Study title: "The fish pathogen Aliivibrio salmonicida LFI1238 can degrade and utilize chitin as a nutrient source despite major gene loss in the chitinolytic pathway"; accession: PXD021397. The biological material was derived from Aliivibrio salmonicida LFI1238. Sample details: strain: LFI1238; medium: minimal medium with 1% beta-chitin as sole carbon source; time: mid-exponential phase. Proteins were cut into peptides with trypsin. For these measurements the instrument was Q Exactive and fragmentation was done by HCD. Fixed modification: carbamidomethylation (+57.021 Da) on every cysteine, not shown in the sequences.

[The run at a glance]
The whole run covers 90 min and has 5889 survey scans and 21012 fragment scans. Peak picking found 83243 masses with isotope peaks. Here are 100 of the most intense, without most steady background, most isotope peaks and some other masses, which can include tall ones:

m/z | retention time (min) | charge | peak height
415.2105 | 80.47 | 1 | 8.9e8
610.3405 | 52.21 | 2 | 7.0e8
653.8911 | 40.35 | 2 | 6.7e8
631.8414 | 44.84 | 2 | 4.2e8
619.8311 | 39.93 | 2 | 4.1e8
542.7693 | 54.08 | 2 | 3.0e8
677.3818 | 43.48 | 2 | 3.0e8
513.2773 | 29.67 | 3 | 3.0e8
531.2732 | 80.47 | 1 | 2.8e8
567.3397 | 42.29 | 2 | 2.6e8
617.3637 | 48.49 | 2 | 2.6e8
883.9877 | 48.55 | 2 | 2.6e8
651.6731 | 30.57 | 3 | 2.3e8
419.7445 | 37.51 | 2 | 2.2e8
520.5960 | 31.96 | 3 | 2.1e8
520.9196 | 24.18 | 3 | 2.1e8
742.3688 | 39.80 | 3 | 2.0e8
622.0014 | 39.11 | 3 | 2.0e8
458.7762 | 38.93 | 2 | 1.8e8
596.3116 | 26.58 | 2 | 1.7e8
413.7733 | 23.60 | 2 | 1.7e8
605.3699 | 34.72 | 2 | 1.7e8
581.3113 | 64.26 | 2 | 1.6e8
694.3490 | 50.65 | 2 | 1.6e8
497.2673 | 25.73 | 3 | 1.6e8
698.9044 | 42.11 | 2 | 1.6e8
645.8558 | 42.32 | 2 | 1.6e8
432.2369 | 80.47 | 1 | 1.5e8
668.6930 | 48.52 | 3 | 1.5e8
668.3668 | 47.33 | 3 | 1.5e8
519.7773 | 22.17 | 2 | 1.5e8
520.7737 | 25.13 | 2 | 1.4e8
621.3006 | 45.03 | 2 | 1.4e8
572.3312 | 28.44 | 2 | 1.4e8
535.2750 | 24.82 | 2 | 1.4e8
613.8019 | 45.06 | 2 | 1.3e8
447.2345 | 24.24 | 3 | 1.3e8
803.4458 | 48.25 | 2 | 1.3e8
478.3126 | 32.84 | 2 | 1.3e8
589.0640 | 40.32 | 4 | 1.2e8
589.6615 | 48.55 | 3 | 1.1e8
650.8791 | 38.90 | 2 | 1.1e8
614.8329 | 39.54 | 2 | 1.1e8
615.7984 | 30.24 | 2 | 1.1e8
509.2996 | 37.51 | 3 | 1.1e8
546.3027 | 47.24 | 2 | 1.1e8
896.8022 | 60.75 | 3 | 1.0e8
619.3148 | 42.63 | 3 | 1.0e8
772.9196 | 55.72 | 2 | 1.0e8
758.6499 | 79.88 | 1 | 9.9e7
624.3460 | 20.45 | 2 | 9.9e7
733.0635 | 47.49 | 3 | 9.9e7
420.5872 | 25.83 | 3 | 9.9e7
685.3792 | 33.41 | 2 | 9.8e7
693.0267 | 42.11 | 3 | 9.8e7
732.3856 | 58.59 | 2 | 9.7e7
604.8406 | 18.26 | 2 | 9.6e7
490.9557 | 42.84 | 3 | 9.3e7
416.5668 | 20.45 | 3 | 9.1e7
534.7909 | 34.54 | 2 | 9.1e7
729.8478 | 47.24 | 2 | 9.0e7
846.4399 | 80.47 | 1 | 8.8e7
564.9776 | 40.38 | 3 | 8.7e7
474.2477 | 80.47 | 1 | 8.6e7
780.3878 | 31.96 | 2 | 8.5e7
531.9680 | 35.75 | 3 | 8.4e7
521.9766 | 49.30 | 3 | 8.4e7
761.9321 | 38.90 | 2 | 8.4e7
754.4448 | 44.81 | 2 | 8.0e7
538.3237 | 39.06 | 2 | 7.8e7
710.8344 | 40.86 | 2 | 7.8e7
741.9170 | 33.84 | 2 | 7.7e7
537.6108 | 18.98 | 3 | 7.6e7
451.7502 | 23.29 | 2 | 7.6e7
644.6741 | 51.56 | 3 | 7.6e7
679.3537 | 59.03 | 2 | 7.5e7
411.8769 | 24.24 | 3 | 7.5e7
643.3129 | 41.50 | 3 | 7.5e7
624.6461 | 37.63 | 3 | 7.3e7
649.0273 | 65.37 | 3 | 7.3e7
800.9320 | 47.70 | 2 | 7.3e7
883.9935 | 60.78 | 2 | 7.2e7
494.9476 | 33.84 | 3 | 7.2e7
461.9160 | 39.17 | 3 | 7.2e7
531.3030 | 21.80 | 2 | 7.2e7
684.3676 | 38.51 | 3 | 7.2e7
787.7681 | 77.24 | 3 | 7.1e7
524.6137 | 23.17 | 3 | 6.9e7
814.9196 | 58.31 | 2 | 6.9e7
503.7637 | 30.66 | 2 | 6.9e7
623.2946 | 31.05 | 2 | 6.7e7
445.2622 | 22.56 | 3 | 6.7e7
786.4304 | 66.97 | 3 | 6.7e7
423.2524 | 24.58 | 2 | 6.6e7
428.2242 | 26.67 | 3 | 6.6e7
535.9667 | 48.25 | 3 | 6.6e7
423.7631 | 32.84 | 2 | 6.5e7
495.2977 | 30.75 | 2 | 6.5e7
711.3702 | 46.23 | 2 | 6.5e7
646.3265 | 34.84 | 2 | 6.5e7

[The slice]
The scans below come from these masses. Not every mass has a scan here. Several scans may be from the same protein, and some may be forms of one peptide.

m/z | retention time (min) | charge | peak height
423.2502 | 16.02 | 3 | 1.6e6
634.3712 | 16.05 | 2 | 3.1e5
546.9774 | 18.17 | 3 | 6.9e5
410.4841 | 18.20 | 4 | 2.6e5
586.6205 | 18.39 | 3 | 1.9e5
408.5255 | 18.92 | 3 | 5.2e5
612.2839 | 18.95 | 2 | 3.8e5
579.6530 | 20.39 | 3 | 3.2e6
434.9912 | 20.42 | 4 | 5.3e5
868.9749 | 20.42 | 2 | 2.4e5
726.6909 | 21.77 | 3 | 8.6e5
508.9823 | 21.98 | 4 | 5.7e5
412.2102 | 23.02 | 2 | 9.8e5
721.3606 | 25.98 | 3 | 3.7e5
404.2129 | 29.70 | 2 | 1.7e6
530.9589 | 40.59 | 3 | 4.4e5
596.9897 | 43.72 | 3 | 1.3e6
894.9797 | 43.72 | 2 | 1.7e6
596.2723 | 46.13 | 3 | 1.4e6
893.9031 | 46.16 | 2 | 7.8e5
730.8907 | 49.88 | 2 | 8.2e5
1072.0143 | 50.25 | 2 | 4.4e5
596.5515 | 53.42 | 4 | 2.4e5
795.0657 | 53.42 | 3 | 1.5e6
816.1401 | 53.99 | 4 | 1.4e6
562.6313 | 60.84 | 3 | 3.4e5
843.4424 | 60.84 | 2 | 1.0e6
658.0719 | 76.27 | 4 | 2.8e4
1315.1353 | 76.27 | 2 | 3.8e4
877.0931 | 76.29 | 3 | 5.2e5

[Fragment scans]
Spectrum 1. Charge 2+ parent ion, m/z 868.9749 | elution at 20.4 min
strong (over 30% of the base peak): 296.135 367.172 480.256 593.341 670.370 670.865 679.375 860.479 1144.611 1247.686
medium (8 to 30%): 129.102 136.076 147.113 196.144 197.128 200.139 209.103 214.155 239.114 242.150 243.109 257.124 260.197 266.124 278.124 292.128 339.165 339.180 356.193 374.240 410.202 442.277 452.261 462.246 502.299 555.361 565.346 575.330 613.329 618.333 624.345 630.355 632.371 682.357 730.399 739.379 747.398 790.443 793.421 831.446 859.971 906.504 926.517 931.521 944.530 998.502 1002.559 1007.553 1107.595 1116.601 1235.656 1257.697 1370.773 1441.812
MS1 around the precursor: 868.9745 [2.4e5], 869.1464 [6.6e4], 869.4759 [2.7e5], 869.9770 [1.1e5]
Interpreted peaks: y1 +K 147.113; y2 +I 260.197; y3 +N 374.240; y4 +Q 502.299; y5 +Q 630.355; y6 +Y 793.421; y7 +L 906.504; y8 +T 1007.553; y9 +H 1144.611; y10 +L 1257.697; y11 +L 1370.773; y12 +A 1441.812; b3 +TGH 296.135; b4 +A 367.172; b5 +L 480.256; b6 +L 593.341; b7 +H 730.399; b8 +T 831.446; b9 +L 944.530; b10 +Y 1107.595; b11 +Q 1235.656; b11++ 618.333; b12++ +Q 682.357; b13++ +N 739.379; y1-H2O 129.102; y5-NH3 613.329; b3-H2O 278.124; b5-H2O 462.246; b6-H2O 575.330; b9-H2O 926.517; a4 339.180; a5 452.261; a6 565.346; p-H2O++ 859.971; HA internal 209.103; HT internal 239.114; QN internal 243.109; QQ internal 257.124; GHA internal 266.124; YQ internal 292.128; QNI internal 356.193; Y immonium 136.076
Hits:
1. TGHALLHTLYQQNIK (confident, 99%)

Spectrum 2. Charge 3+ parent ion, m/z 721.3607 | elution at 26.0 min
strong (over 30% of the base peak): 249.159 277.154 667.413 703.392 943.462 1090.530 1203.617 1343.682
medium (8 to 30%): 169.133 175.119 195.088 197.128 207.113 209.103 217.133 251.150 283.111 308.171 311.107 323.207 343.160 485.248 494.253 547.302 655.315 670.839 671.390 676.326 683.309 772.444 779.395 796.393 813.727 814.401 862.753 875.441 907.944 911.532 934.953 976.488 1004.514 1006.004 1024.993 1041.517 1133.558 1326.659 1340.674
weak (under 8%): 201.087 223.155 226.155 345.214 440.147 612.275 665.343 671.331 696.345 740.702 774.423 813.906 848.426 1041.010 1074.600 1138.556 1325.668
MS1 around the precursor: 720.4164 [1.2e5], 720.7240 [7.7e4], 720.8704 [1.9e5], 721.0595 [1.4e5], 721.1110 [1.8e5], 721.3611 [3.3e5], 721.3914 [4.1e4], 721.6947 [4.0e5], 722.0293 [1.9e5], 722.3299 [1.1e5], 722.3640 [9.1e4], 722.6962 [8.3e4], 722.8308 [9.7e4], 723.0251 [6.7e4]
Interpreted peaks: y1 +R 175.119; y5 547.302; y7 +GV 703.392; y9 +GD 875.441; y10 +T 976.488; y11 +N 1090.530; y12 +I 1203.617; y13 +H 1340.674; y13++ 670.839; y16++ +TNA 813.906; y18++ +ST 907.944; y19++ +A 943.462; y20++ +Y 1024.993; b2 +IY 277.154; y19-NH3++ 934.953; a2 249.159; AH internal 209.103; HI-CO internal 223.155; HI internal 251.150; y16++ iso1 814.401
Hits:
1. IYASTTNAHINTGDGVGMAIR (confident, 99%)

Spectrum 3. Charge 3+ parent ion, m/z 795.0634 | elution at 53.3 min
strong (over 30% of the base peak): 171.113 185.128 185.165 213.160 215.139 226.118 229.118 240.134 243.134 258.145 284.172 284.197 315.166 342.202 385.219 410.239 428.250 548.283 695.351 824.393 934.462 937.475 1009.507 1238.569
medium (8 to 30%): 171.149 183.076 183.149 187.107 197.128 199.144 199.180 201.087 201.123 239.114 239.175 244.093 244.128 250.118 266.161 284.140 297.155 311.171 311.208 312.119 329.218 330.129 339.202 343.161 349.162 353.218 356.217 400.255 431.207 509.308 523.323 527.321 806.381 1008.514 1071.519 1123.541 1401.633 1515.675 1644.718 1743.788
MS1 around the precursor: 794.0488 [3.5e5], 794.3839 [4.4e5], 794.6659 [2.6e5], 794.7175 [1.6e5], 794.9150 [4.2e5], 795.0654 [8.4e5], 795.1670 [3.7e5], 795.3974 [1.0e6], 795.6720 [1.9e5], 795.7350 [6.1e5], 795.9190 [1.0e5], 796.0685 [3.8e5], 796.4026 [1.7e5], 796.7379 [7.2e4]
Interpreted peaks: y2 +HK 284.172; y3 +T 385.219; y4 +Y 548.283; y5 +F 695.351; y6 +E 824.393; y7 +I 937.475; y8 +A 1008.514; y9 +D 1123.541; y10 +D 1238.569; y11 +Y 1401.633; y12 +N 1515.675; y13 +E 1644.718; y14 +V 1743.788; b2 +IG 171.113; b3 +S 258.145; b5 +VA 428.250; y2-H2O 266.161; y6-H2O 806.381; b3-H2O 240.134; b4-H2O 339.202; b5-H2O 410.239; b6-H2O 523.323; a5 400.255; GSV-H2O internal 226.118; GSV internal 244.128; VAL internal 284.197; GSVA internal 315.166; VEN internal 343.161
Hits:
1. IGSVALVVENYDDAIEFYTHK (confident, 99%)

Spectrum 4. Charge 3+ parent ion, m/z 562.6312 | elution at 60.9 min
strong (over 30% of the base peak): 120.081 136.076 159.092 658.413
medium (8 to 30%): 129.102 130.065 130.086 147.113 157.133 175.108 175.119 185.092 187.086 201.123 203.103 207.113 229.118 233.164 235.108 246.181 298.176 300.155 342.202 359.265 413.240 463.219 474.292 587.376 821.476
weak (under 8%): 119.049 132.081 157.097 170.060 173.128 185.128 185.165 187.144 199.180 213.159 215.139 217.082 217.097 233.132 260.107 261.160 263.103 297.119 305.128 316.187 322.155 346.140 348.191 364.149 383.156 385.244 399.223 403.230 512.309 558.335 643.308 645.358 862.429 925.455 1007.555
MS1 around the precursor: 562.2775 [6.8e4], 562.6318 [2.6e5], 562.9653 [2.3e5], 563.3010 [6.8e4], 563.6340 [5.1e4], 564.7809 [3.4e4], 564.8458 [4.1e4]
Interpreted peaks: y1 +K 147.113; y2 +V 246.181; y3 +L 359.265; y4 +D 474.292; y5 +L 587.376; y6 +A 658.413; y7 +Y 821.476; y8 +W 1007.555; b2 +TT 203.103; b3 +I 316.187; y1-H2O 129.102; y1-NH3 130.086; b2-H2O 185.092; b3-H2O 298.176; a2 175.108; AL-CO internal 157.133; AL internal 185.128; LV-CO internal 185.165; TI-CO internal 187.144; LD-CO internal 201.123; FS-CO internal 207.113; LV internal 213.159; TI internal 215.139; SE internal 217.082; FS-H2O internal 217.097; LD internal 229.118; IF-CO internal 233.164; FS internal 235.108; IF internal 261.160; ALD internal 300.155; LDL internal 342.202; FSE-H2O internal 346.140; IFS internal 348.191; FSE internal 364.149; ALDL internal 413.240; YALD internal 463.219; F immonium 120.081; Y immonium 136.076; W immonium 159.092
Hits:
1. TTIFSEWYALDLVK (confident, 99%)

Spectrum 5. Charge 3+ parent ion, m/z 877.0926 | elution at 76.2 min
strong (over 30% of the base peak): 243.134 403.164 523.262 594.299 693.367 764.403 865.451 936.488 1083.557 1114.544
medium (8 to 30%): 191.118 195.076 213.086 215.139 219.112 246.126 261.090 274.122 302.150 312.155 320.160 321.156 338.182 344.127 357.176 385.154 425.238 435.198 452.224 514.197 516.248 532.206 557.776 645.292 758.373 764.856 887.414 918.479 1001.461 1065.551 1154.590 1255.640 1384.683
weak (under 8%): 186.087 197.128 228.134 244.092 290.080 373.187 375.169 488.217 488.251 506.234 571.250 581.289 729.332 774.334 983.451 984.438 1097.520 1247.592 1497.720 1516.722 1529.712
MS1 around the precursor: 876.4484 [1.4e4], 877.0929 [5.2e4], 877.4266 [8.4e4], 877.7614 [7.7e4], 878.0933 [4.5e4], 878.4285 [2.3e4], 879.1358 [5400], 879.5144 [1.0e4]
Interpreted peaks: y2 +YR 338.182; y3 +N 452.224; y4 +A 523.262; y5 +A 594.299; y6 +V 693.367; y7 +A 764.403; y8 +T 865.451; y9 +A 936.488; y10 +F 1083.557; y11 +A 1154.590; y12 +T 1255.640; y13 +E 1384.683; b2 +IE 243.134; b3 +C 403.164; b4 +L 516.248; b5 +E 645.292; b6 +L 758.373; b7 +E 887.414; b8 +N 1001.461; b9 +L 1114.544; y2-NH3 321.156; y3-NH3 435.198; y4-NH3 506.234; y9-H2O 918.479; y10-H2O 1065.551; y14-H2O 1497.720; b3-H2O 385.154; b8-H2O 983.451; b8-NH3 984.438; b9-NH3 1097.520; a2 215.139; a3 375.169; a4 488.251; AN internal 186.087; AF-CO internal 191.118; AF internal 219.112; NL internal 228.134; EN internal 244.092; CL-CO internal 246.126; ME internal 261.090; CL internal 274.122; EC internal 290.080; TAF-H2O internal 302.150; TAF internal 320.160; LEN internal 357.176; ENLM internal 488.217; ECLE internal 532.206
Hits:
1. IECLELENLMETAFATAVAANYR (confident, 99%)

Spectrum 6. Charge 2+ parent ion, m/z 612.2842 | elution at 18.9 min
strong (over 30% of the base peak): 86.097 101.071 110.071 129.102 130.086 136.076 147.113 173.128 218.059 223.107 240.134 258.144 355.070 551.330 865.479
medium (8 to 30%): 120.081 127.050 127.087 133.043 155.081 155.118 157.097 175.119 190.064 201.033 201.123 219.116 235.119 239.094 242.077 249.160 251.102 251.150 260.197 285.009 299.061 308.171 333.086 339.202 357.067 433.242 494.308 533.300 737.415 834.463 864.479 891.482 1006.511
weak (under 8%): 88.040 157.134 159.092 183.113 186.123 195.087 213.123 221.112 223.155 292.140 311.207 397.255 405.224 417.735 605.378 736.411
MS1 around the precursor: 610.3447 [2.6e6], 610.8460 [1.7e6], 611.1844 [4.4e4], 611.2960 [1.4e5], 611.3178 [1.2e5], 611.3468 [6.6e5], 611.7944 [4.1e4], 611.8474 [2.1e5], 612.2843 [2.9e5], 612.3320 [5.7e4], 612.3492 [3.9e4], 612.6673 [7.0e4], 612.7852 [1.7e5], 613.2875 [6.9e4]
Interpreted peaks: y1 +K 147.113; y2 +L 260.197; y3 +H 397.255; y4 +P 494.308; y5 +G 551.330; y6 +W 737.415; y7 +P 834.463; y7++ 417.735; y8 +G 891.482; y9 +D 1006.511; b2 +GC 218.059; b3 +D 333.086; y1-H2O 129.102; y1-NH3 130.086; a2 190.064; GPH internal 292.140; GPHL internal 405.224; L/I immonium 86.097; D immonium 88.040; H immonium 110.071; C(cam) immonium 133.043; W immonium 159.092
Hits:
1. GCDGPWGPHLK (confident, 99%)

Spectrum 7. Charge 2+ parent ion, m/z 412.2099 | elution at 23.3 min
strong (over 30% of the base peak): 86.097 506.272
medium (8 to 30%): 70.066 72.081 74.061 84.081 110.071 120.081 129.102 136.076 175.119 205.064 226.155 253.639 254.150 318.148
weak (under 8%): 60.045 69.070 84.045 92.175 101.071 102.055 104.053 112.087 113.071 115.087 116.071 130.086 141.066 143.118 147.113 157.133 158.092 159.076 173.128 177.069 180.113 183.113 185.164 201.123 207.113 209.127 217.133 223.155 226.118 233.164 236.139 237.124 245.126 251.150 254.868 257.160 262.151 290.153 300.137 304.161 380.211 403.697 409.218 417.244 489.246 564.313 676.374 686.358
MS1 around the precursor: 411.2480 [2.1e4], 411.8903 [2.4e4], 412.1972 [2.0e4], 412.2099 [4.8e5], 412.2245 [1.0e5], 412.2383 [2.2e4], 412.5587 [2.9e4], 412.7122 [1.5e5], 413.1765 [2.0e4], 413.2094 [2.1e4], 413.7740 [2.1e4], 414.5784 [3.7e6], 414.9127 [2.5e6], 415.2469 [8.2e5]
Interpreted peaks: y1 +R 175.119; y2 +S 262.151; y3 +F 409.218; y4 +P 506.272; y4++ 253.639; y6 +GL 676.374; b2 +M[Oxidation]G 205.064; b3 +L 318.148; y1-NH3 158.092; y2-NH3 245.126; y4-NH3 489.246; b2-CH4SO 141.066; b3-CH4SO 254.150; b3-H2O 300.137; a2 177.069; a3 290.153; p-CH4SO++ 380.211; p-NH3++ 403.697; S immonium 60.045; P immonium 70.066; L/I immonium 86.097; M immonium 104.053; R-NH3 immonium 112.087; F immonium 120.081
Hits:
1. M[Oxidation]GLPFSR (confident, 99%)

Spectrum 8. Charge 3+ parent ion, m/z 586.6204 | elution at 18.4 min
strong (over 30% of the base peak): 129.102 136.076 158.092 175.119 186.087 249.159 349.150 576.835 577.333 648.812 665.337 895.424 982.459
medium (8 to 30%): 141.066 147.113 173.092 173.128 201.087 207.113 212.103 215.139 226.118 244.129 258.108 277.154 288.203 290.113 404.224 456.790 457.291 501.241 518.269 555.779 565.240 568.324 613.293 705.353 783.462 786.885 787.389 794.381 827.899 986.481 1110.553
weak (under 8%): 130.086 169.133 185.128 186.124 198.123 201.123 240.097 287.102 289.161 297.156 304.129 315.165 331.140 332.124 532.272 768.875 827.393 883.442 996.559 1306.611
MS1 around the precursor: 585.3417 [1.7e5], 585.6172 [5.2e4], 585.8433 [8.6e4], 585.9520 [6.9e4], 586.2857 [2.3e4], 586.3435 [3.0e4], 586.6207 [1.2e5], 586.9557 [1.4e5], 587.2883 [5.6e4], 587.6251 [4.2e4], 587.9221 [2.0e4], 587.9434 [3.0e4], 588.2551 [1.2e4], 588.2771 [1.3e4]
Interpreted peaks: y1 +R 175.119; y3 +TQ 404.224; y4 +N 518.269; y5 +F 665.337; y6 +E 794.381; y7 +T 895.424; y8 +S 982.459; y9 +K 1110.553; y9++ 555.779; y10++ +D 613.293; y11++ +A 648.812; y12++ +L 705.353; y13++ +Y 786.885; b2 +NA 186.087; b3 +Y 349.150; y4-NH3 501.241; b3-H2O 331.140; b3-NH3 332.124; a2 158.092; LA internal 185.128; DK internal 244.129; YL-CO internal 249.159; YL internal 277.154; ADK internal 315.165; Y immonium 136.076; y13++ iso1 787.389
Hits:
1. NAYLADKSTEFNTQR (confident, 99%)

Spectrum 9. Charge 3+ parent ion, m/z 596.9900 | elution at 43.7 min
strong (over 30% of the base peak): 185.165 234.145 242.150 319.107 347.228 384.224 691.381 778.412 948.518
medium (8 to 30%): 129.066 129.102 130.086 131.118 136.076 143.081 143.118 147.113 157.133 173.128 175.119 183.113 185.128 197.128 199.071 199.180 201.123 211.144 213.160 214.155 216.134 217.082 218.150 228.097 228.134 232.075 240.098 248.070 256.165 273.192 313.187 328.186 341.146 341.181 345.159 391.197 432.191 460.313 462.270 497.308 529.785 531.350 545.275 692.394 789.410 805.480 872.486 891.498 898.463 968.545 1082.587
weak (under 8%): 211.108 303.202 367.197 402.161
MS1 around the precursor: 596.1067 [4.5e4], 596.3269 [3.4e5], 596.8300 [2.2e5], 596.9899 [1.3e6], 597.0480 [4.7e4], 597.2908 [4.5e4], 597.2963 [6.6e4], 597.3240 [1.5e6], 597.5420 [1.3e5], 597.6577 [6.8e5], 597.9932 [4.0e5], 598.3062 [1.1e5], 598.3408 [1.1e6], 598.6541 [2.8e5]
Interpreted peaks: y1 +K 147.113; y2 +S 234.145; y3 +L 347.228; y4 +L 460.313; y5 +A 531.350; y6 +C 691.381; y7 +S 778.412; y8 +L 891.498; y9 +G 948.518; b2 +AA 143.081; b3 +L 256.165; b4 +Q 384.224; b5 +I 497.308; b9 898.463; y1-H2O 129.102; y1-NH3 130.086; y2-H2O 216.134; y10-H2O++ 529.785; b4-NH3 367.197; AL-CO internal 157.133; IS-CO internal 173.128; IS-H2O internal 183.113; AL internal 185.128; SE-H2O internal 199.071; IS internal 201.123; LQ-CO internal 214.155; SE internal 217.082; CA internal 232.075; LQ internal 242.150; SC internal 248.070; ALQ internal 313.187; SCA internal 319.107; CAL internal 345.159; SEQG internal 402.161; LSCA internal 432.191
Hits:
1. AALQISEQGLSCALLSK (confident, 99%)

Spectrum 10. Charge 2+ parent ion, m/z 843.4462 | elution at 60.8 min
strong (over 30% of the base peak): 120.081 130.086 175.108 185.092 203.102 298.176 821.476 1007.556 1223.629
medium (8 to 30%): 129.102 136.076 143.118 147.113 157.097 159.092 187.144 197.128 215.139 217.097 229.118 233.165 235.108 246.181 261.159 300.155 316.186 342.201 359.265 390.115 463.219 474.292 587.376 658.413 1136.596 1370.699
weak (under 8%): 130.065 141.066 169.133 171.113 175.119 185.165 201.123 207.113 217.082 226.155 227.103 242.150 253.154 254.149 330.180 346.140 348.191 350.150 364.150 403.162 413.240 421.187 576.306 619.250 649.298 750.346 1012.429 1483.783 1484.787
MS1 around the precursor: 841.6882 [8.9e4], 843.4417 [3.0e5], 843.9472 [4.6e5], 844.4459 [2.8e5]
Same neutral mass as scan 4, at another charge and at about the same time. The peaks in common include that scan's y1, y2, y3, y4, y5, y6, y7 and y8.
Interpreted peaks: y1 +K 147.113; y2 +V 246.181; y3 +L 359.265; y4 +D 474.292; y5 +L 587.376; y6 +A 658.413; y7 +Y 821.476; y8 +W 1007.556; y9 +E 1136.596; y10 +S 1223.629; y11 +F 1370.699; y12 +I 1483.783; b2 +TT 203.102; b3 +I 316.186; y1-H2O 129.102; y1-NH3 130.086; b2-H2O 185.092; b3-H2O 298.176; a2 175.108; TI-CO internal 187.144; TI-H2O internal 197.128; LD-CO internal 201.123; FS-CO internal 207.113; TI internal 215.139; SE internal 217.082; FS-H2O internal 217.097; LD internal 229.118; IF-CO internal 233.165; FS internal 235.108; IF internal 261.159; ALD internal 300.155; IFS-H2O internal 330.180; LDL internal 342.201; FSE-H2O internal 346.140; IFS internal 348.191; WY internal 350.150; FSE internal 364.150; SEW internal 403.162; ALDL internal 413.240; WYA internal 421.187; YALD internal 463.219; F immonium 120.081; Y immonium 136.076; W immonium 159.092; y12 iso1 1484.787
Hits:
1. TTIFSEWYALDLVK (confident, 99%)

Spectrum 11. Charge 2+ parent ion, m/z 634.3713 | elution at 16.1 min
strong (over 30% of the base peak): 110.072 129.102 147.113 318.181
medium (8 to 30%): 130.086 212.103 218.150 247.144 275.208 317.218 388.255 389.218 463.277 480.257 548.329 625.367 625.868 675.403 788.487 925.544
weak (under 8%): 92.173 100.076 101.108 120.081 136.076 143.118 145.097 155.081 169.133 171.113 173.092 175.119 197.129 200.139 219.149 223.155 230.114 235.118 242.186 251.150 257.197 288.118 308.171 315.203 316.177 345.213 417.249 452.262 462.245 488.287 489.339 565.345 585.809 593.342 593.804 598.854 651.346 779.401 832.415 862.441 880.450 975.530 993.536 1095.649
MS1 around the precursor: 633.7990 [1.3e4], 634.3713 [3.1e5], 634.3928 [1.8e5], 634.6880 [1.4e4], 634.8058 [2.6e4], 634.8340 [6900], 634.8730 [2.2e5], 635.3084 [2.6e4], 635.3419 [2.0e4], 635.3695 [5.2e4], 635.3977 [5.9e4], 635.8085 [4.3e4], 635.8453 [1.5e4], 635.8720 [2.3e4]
Interpreted peaks: y1 +K 147.113; y2 +K 275.208; y4 +TL 489.339; y6 +GE 675.403; y7 +L 788.487; y8 +H 925.544; y8++ 463.277; y10 +GL 1095.649; y10++ 548.329; y11++ +T 598.854; b2 +AT 173.092; b3 +G 230.114; b5 +LH 480.257; b6 +L 593.342; b8 +GE 779.401; b9 +T 880.450; b10 +L 993.536; y1-H2O 129.102; y1-NH3 130.086; y2-H2O 257.197; b2-H2O 155.081; b3-H2O 212.103; b5-H2O 462.245; b9-H2O 862.441; b10-H2O 975.530; a2 145.097; a5 452.262; a6 565.345; p-H2O++ 625.367; GL-CO internal 143.118; GL internal 171.113; LH-CO internal 223.155; LK internal 242.186; LH internal 251.150; GET internal 288.118; GLH internal 308.171; K immonium 101.108; H immonium 110.072; p-H2O++ iso1 625.868
Hits:
1. ATGLHLGETLKK (confident, 99%)

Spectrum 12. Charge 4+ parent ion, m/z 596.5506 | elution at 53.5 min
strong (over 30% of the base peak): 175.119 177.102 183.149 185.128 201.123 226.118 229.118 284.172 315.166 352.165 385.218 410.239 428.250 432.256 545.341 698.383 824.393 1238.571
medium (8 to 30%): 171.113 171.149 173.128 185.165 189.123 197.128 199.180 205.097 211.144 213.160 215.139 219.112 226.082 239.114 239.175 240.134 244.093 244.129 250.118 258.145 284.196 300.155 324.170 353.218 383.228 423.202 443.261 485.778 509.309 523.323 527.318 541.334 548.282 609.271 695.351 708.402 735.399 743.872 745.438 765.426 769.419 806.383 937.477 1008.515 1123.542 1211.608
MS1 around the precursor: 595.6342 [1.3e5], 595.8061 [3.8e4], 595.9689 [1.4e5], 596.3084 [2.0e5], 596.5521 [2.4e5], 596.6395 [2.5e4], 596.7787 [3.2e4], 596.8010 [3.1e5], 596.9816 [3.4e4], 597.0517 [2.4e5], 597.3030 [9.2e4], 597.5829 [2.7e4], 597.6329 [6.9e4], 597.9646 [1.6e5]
Same neutral mass as scan 3, in a different charge state and at about the same time. Recurring here: scan 3's y3, y4, y5, y6, y7, y8, y9 and y10.
Interpreted peaks: y2 +HK 284.172; y3 +T 385.218; y4 +Y 548.282; y5 +F 695.351; y6 +E 824.393; y7 +I 937.477; y8 +A 1008.515; y9 +D 1123.542; y10 +D 1238.571; b2 +IG 171.113; b3 +S 258.145; b5 +VA 428.250; b6 +L 541.334; y6-H2O 806.383; b3-H2O 240.134; b5-H2O 410.239; b6-H2O 523.323; GSV-H2O internal 226.118; GSV internal 244.129; VAL internal 284.196; DAI internal 300.155; GSVA internal 315.166
Hits:
1. IGSVALVVENYDDAIEFYTHK (confident, 99%)

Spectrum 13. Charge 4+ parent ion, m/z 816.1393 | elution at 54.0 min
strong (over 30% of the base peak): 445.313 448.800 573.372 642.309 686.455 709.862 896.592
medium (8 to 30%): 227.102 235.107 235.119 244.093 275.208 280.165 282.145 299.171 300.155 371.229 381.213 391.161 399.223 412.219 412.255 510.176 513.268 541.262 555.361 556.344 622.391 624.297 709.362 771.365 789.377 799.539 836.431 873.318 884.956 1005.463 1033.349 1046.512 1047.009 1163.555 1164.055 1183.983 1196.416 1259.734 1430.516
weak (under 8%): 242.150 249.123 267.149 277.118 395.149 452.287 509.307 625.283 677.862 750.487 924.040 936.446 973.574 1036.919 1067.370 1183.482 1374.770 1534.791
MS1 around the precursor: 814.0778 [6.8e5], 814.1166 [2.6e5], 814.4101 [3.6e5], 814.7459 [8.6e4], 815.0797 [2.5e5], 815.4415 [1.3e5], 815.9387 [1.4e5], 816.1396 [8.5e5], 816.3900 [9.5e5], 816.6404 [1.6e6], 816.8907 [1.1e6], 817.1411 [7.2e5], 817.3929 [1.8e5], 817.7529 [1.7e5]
Interpreted peaks: nothing assigned
Hits: unknown

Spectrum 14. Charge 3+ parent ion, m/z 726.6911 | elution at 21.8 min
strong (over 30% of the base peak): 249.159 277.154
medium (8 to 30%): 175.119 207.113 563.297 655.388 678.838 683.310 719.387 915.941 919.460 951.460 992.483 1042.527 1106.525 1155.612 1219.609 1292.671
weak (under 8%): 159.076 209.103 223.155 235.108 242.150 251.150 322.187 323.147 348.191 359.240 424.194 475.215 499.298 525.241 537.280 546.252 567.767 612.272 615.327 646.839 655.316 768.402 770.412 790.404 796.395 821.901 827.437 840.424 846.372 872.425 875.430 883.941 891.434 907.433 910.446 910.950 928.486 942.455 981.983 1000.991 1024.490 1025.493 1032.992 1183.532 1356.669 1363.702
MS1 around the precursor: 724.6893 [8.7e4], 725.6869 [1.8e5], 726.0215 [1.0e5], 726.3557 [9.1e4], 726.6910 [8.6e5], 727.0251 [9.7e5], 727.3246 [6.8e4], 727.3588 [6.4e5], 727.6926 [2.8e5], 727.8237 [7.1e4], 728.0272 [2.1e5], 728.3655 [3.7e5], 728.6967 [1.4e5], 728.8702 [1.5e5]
Compared with scan 2, the neutral mass is about 15.99 Da heavier. Recurring here: that scan's b2 and y1. Shifted by that mass: that scan's y5 to 563.297, y7 to 719.387, y9 to 891.434, y10 to 992.483, y11 to 1106.525.
Interpreted peaks: y1 +R 175.119; y3 +AI 359.240; y5 +GM[Oxidation] 563.297; y7 +GV 719.387; y9 +GD 891.434; y10 +T 992.483; y11 +N 1106.525; y12 +I 1219.609; y13 +H 1356.669; y13++ 678.838; y16++ +TNA 821.901; y17++ +T 872.425; y18++ +S 915.941; y19++ +A 951.460; y20++ +Y 1032.992; b2 +IY 277.154; b3 +A 348.191; y5-CH4SO 499.298; y7-CH4SO 655.388; y8-CH4SO 770.412; y9-CH4SO 827.437; y10-CH4SO 928.486; y11-CH4SO 1042.527; y12-CH4SO 1155.612; y13-CH4SO 1292.671; y13-CH4SO++ 646.839; y14-CH4SO 1363.702; y17-CH4SO++ 840.424; y18-CH4SO++ 883.941; y18-NH3++ 907.433; y19-CH4SO++ 919.460; y19-H2O++ 942.455; y20-CH4SO++ 1000.991; a2 249.159; AS internal 159.076; YA-CO internal 207.113; AH internal 209.103; HI-CO internal 223.155; YA internal 235.108; HI internal 251.150; AHI internal 322.187; NAH internal 323.147; TNAH internal 424.194
Hits:
1. IYASTTNAHINTGDGVGM[Oxidation]AIR (confident, 99%)

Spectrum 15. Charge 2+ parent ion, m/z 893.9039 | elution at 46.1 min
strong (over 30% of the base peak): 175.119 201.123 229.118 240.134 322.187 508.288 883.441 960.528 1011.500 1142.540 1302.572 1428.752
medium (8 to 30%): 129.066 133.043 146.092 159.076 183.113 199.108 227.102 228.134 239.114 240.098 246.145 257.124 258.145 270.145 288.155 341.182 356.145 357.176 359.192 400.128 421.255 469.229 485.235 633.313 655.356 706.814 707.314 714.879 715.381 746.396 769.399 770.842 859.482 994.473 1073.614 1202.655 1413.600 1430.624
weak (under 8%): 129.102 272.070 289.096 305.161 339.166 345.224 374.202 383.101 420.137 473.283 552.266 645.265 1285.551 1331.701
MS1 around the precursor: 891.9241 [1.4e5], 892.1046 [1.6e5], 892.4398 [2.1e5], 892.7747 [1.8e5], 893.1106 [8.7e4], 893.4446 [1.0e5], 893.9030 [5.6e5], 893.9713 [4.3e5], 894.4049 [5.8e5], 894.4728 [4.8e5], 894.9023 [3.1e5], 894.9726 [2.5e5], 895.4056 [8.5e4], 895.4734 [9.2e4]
Interpreted peaks: y1 +R 175.119; y2 +F 322.187; y3 +V 421.255; y4 +S 508.288; y5 +F 655.356; y6 +N 769.399; y7 +N 883.441; y8 +Q 1011.500; y9 +M 1142.540; y10 +C 1302.572; y11 +Q 1430.624; b2 +DL 229.118; b3 +Q 357.176; b4 +Q 485.235; b5 +C 645.265; y2-NH3 305.161; y8-NH3 994.473; y10-NH3 1285.551; y11-NH3 1413.600; y11-H2O++ 706.814; y12-H2O++ 770.842; b3-H2O 339.166; a2 201.123; QQ internal 257.124; QC internal 289.096; QCM internal 420.137; C(cam) immonium 133.043; y11-H2O++ iso1 707.314
Hits:
1. DLQQCMQNNFSVFR (confident, 99%)
Likely also present: ASVTPEELTLLCQGIR (2+), giving b2 159.076; b3 258.145; y3 345.224; b4 359.192; y4 473.283; y5 633.313; y6 746.396; y7 859.482; y8 960.528; y9 1073.614; y10 1202.655; y11 1331.701; y12 1428.752

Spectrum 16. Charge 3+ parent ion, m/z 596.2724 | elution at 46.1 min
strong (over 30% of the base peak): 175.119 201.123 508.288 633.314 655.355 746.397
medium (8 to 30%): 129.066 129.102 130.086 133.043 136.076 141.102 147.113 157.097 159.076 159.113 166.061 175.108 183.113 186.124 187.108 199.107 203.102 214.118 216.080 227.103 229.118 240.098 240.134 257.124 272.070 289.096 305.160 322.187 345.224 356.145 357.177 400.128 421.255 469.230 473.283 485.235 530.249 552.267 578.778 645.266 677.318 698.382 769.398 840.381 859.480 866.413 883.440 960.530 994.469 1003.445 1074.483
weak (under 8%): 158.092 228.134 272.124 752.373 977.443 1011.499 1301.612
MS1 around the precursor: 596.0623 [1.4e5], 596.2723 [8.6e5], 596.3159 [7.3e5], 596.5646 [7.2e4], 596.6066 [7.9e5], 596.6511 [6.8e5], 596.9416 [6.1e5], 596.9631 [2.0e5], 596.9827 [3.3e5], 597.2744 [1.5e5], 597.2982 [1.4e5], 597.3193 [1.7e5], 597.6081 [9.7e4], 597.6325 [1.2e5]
The same neutral mass as scan 15, in a different charge state and at about the same time. The peaks in common include scan 15's y1, y2, y3, y4, y5, y6, y7 and y8.
Interpreted peaks: y1 +R 175.119; y2 +F 322.187; y3 +V 421.255; y4 +S 508.288; y5 +F 655.355; y6 +N 769.398; y7 +N 883.440; y8 +Q 1011.499; b2 +DL 229.118; b3 +Q 357.177; b4 +Q 485.235; b5 +C 645.266; y1-NH3 158.092; y2-NH3 305.160; y6-NH3 752.373; y7-NH3 866.413; y8-NH3 994.469; a2 201.123; SV-CO internal 159.113; SV internal 187.108; QQ internal 257.124; QC internal 289.096; C(cam) immonium 133.043
Hits:
1. DLQQCMQNNFSVFR (confident, 99%)
Likely also present: ASVTPEELTLLCQGIR (3+), giving b2 159.076; y3 345.224; y4 473.283; y5 633.314; y6 746.397; y7 859.480; y8 960.530

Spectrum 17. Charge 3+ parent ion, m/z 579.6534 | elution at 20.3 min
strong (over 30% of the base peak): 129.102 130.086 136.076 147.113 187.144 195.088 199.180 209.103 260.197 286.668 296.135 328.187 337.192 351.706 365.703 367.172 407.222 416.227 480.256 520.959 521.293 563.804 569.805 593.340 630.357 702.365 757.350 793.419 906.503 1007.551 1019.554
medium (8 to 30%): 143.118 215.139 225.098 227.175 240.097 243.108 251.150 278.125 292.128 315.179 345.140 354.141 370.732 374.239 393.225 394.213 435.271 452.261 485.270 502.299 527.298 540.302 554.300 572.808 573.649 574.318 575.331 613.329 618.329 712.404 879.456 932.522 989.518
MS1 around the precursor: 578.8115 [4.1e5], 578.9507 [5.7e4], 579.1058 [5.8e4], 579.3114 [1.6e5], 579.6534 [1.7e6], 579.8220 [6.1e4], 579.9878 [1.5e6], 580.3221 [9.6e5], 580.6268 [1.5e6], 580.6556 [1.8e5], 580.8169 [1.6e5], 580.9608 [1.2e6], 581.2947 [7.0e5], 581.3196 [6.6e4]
The same neutral mass as scan 1, in a different charge state and at about the same time. Shared peaks include scan 1's y1, y2, y3, y4, y5, y6, y7 and y8.
Interpreted peaks: y1 +K 147.113; y2 +I 260.197; y3 +N 374.239; y4 +Q 502.299; y5 +Q 630.357; y6 +Y 793.419; y7 +L 906.503; y8 +T 1007.551; y9++ +H 572.808; b3 +TGH 296.135; b4 +A 367.172; b5 +L 480.256; b6 +L 593.340; b7++ +H 365.703; b8++ +T 416.227; b10++ +LY 554.300; b11++ +Q 618.329; y1-H2O 129.102; y1-NH3 130.086; y4-NH3 485.270; y5-NH3 613.329; y9-H2O++ 563.804; y12-H2O++ 712.404; b3-H2O 278.125; b6-H2O 575.331; b8-H2O++ 407.222; a5 452.261; p-H2O+++ 573.649; TL-CO internal 187.144; GH internal 195.088; LL-CO internal 199.180; HA internal 209.103; TL internal 215.139; LL internal 227.175; QN internal 243.108; LH internal 251.150; YQ internal 292.128; HALL internal 435.271; Y immonium 136.076
Hits:
1. TGHALLHTLYQQNIK (confident, 99%)

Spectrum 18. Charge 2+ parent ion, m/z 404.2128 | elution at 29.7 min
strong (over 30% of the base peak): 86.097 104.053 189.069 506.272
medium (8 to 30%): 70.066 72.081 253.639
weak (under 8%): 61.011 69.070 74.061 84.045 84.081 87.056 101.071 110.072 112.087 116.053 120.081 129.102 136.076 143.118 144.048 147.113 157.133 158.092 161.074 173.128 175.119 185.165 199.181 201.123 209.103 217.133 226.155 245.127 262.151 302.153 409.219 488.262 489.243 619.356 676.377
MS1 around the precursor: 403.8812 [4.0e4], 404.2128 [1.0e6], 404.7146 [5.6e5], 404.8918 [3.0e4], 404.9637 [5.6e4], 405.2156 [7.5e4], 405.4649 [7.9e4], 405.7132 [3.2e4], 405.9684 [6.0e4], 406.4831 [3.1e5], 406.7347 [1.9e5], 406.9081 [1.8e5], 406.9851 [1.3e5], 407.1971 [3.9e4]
Compared with scan 7, the neutral mass is about 15.99 Da lighter. Shared peaks include that scan's y1, y2, y3, y4, y4++ and y6. Moved by the same mass: that scan's b2 to 189.069, b3 to 302.153.
Interpreted peaks: y1 +R 175.119; y2 +S 262.151; y3 +F 409.219; y4 +P 506.272; y4++ 253.639; y5 +L 619.356; y6 +G 676.377; b2 +MG 189.069; b3 +L 302.153; y1-NH3 158.092; y2-NH3 245.127; y4-H2O 488.262; y4-NH3 489.243; a2 161.074; P immonium 70.066; L/I immonium 86.097; M immonium 104.053; R-NH3 immonium 112.087; F immonium 120.081
Hits:
1. MGLPFSR (confident, 99%)

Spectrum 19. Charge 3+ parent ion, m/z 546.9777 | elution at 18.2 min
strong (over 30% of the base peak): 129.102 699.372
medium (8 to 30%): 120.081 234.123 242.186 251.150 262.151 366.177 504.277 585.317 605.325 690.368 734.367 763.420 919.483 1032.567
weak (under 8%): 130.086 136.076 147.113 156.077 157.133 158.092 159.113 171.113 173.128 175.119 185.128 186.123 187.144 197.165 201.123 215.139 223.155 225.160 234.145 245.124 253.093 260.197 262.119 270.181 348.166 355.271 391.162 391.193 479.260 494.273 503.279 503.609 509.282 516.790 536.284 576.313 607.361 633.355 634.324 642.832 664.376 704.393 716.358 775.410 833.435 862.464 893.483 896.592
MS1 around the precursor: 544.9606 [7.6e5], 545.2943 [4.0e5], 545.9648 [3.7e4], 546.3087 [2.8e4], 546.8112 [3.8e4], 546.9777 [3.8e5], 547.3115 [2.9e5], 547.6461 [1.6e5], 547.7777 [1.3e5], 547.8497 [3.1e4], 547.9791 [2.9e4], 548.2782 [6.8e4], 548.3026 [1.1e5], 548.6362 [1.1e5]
Interpreted peaks: y1 +R 175.119; y2 +S 262.151; y3 +E 391.193; y4 +L 504.277; y5 +T 605.325; y6 +E 734.367; y7 +K 862.464; y8 +G 919.483; y9 +L 1032.567; y9++ 516.790; y10++ +H 585.317; y11++ +D 642.832; y12++ +L 699.372; y13++ +K 763.420; y13+++ 509.282; b2 +LK 242.186; b3 +L 355.271; b5 +DH 607.361; y1-NH3 158.092; y2-NH3 245.124; y6-H2O 716.358; y10-H2O++ 576.313; y12-H2O++ 690.368; b2-NH3 225.160; LG internal 171.113; GK internal 186.123; TL-CO internal 187.144; TL internal 215.139; HL-CO internal 223.155; HL internal 251.150; DH internal 253.093; LDH internal 366.177; LDHL internal 479.260; KLDH internal 494.273
Hits:
1. LKLDHLGKETLESR (confident, 99%)
Likely also present: NFEAGTAGISK (2+), giving y1 147.113; y2 234.145; b2 262.119; b3 391.162; y7 633.355; y8 704.393; y9 833.435

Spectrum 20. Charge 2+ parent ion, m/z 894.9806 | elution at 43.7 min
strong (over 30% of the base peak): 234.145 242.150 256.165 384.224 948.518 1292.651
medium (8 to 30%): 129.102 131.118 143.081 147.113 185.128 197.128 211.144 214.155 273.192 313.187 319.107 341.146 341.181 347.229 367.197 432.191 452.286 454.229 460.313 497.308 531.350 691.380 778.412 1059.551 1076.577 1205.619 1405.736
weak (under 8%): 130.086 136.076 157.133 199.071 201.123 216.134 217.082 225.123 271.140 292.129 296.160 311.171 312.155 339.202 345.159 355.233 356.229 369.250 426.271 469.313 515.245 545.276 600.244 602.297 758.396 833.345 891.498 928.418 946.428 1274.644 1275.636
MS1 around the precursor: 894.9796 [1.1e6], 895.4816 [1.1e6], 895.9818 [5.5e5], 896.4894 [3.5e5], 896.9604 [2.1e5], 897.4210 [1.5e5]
The same neutral mass as scan 9, at another charge and at about the same time. Shared peaks include scan 9's y2, y3, y4, y5, y6, y7, y8 and y9.
Interpreted peaks: y1 +K 147.113; y2 +S 234.145; y3 +L 347.229; y4 +L 460.313; y5 +A 531.350; y6 +C 691.380; y7 +S 778.412; y8 +L 891.498; y9 +G 948.518; y10 +Q 1076.577; y11 +E 1205.619; y12 +S 1292.651; y13 +I 1405.736; b2 +AA 143.081; b3 +L 256.165; b4 +Q 384.224; b5 +I 497.308; y1-H2O 129.102; y1-NH3 130.086; y2-H2O 216.134; y10-NH3 1059.551; y12-H2O 1274.644; y12-NH3 1275.636; y14-H2O++ 758.396; b4-NH3 367.197; a4 356.229; a5 469.313; AL-CO internal 157.133; AL internal 185.128; SE-H2O internal 199.071; IS internal 201.123; LQ-CO internal 214.155; SE internal 217.082; LQ internal 242.150; ALQ internal 313.187; SCA internal 319.107; CAL internal 345.159; LQI internal 355.233; ALQI internal 426.271; LSCA internal 432.191
Hits:
1. AALQISEQGLSCALLSK (confident, 99%)

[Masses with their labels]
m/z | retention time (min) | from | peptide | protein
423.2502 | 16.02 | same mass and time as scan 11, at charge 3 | ATGLHLGETLKK | sdhA
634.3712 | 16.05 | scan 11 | ATGLHLGETLKK | sdhA
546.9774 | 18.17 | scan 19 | LKLDHLGKETLESR | sdhA
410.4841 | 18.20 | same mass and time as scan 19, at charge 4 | LKLDHLGKETLESR | sdhA
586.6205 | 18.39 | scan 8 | NAYLADKSTEFNTQR | sdhA
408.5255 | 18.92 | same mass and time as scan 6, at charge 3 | GCDGPWGPHLK | sdhA
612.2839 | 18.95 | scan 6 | GCDGPWGPHLK | sdhA
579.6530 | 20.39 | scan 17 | TGHALLHTLYQQNIK | sdhA
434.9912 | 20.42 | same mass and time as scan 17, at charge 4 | TGHALLHTLYQQNIK | sdhA
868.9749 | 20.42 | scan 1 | TGHALLHTLYQQNIK | sdhA
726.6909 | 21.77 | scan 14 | IYASTTNAHINTGDGVGM[Oxidation]AIR | sdhA
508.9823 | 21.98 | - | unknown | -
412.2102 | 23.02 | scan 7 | M[Oxidation]GLPFSR | sdhA
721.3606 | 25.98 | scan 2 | IYASTTNAHINTGDGVGMAIR | sdhA
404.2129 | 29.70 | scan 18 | MGLPFSR | sdhA
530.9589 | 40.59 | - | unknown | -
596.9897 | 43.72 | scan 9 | AALQISEQGLSCALLSK | sdhA
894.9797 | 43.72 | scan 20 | AALQISEQGLSCALLSK | sdhA
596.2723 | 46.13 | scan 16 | DLQQCMQNNFSVFR | sdhA
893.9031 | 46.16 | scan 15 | DLQQCMQNNFSVFR | sdhA
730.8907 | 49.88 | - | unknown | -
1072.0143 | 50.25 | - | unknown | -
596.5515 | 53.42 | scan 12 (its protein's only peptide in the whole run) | IGSVALVVENYDDAIEFYTHK | VOC domain-containing protein (B6EKR6) (rests on one peptide)
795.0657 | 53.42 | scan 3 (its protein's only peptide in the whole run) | IGSVALVVENYDDAIEFYTHK | VOC domain-containing protein (B6EKR6) (rests on one peptide)
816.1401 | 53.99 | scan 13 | unknown | -
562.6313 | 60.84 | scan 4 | TTIFSEWYALDLVK | sdhA
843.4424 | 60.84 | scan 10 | TTIFSEWYALDLVK | sdhA
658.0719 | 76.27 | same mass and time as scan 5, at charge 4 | IECLELENLMETAFATAVAANYR | sdhA
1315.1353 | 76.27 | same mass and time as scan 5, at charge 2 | IECLELENLMETAFATAVAANYR | sdhA
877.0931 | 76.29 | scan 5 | IECLELENLMETAFATAVAANYR | sdhA

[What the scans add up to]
- Scans 1, 2, 4, 5, 6, 7, 8, 9, 10, 11, 14, 15, 16, 17, 18, 19 and 20: 11 peptides of Succinate dehydrogenase flavoprotein subunit (sdhA, B6EHV2). These scans cover residues 23-39, 103-109, 142-156, 159-172, 209-229, 303-327, 415-426, 463-476 and 497-534 of its 589 residues.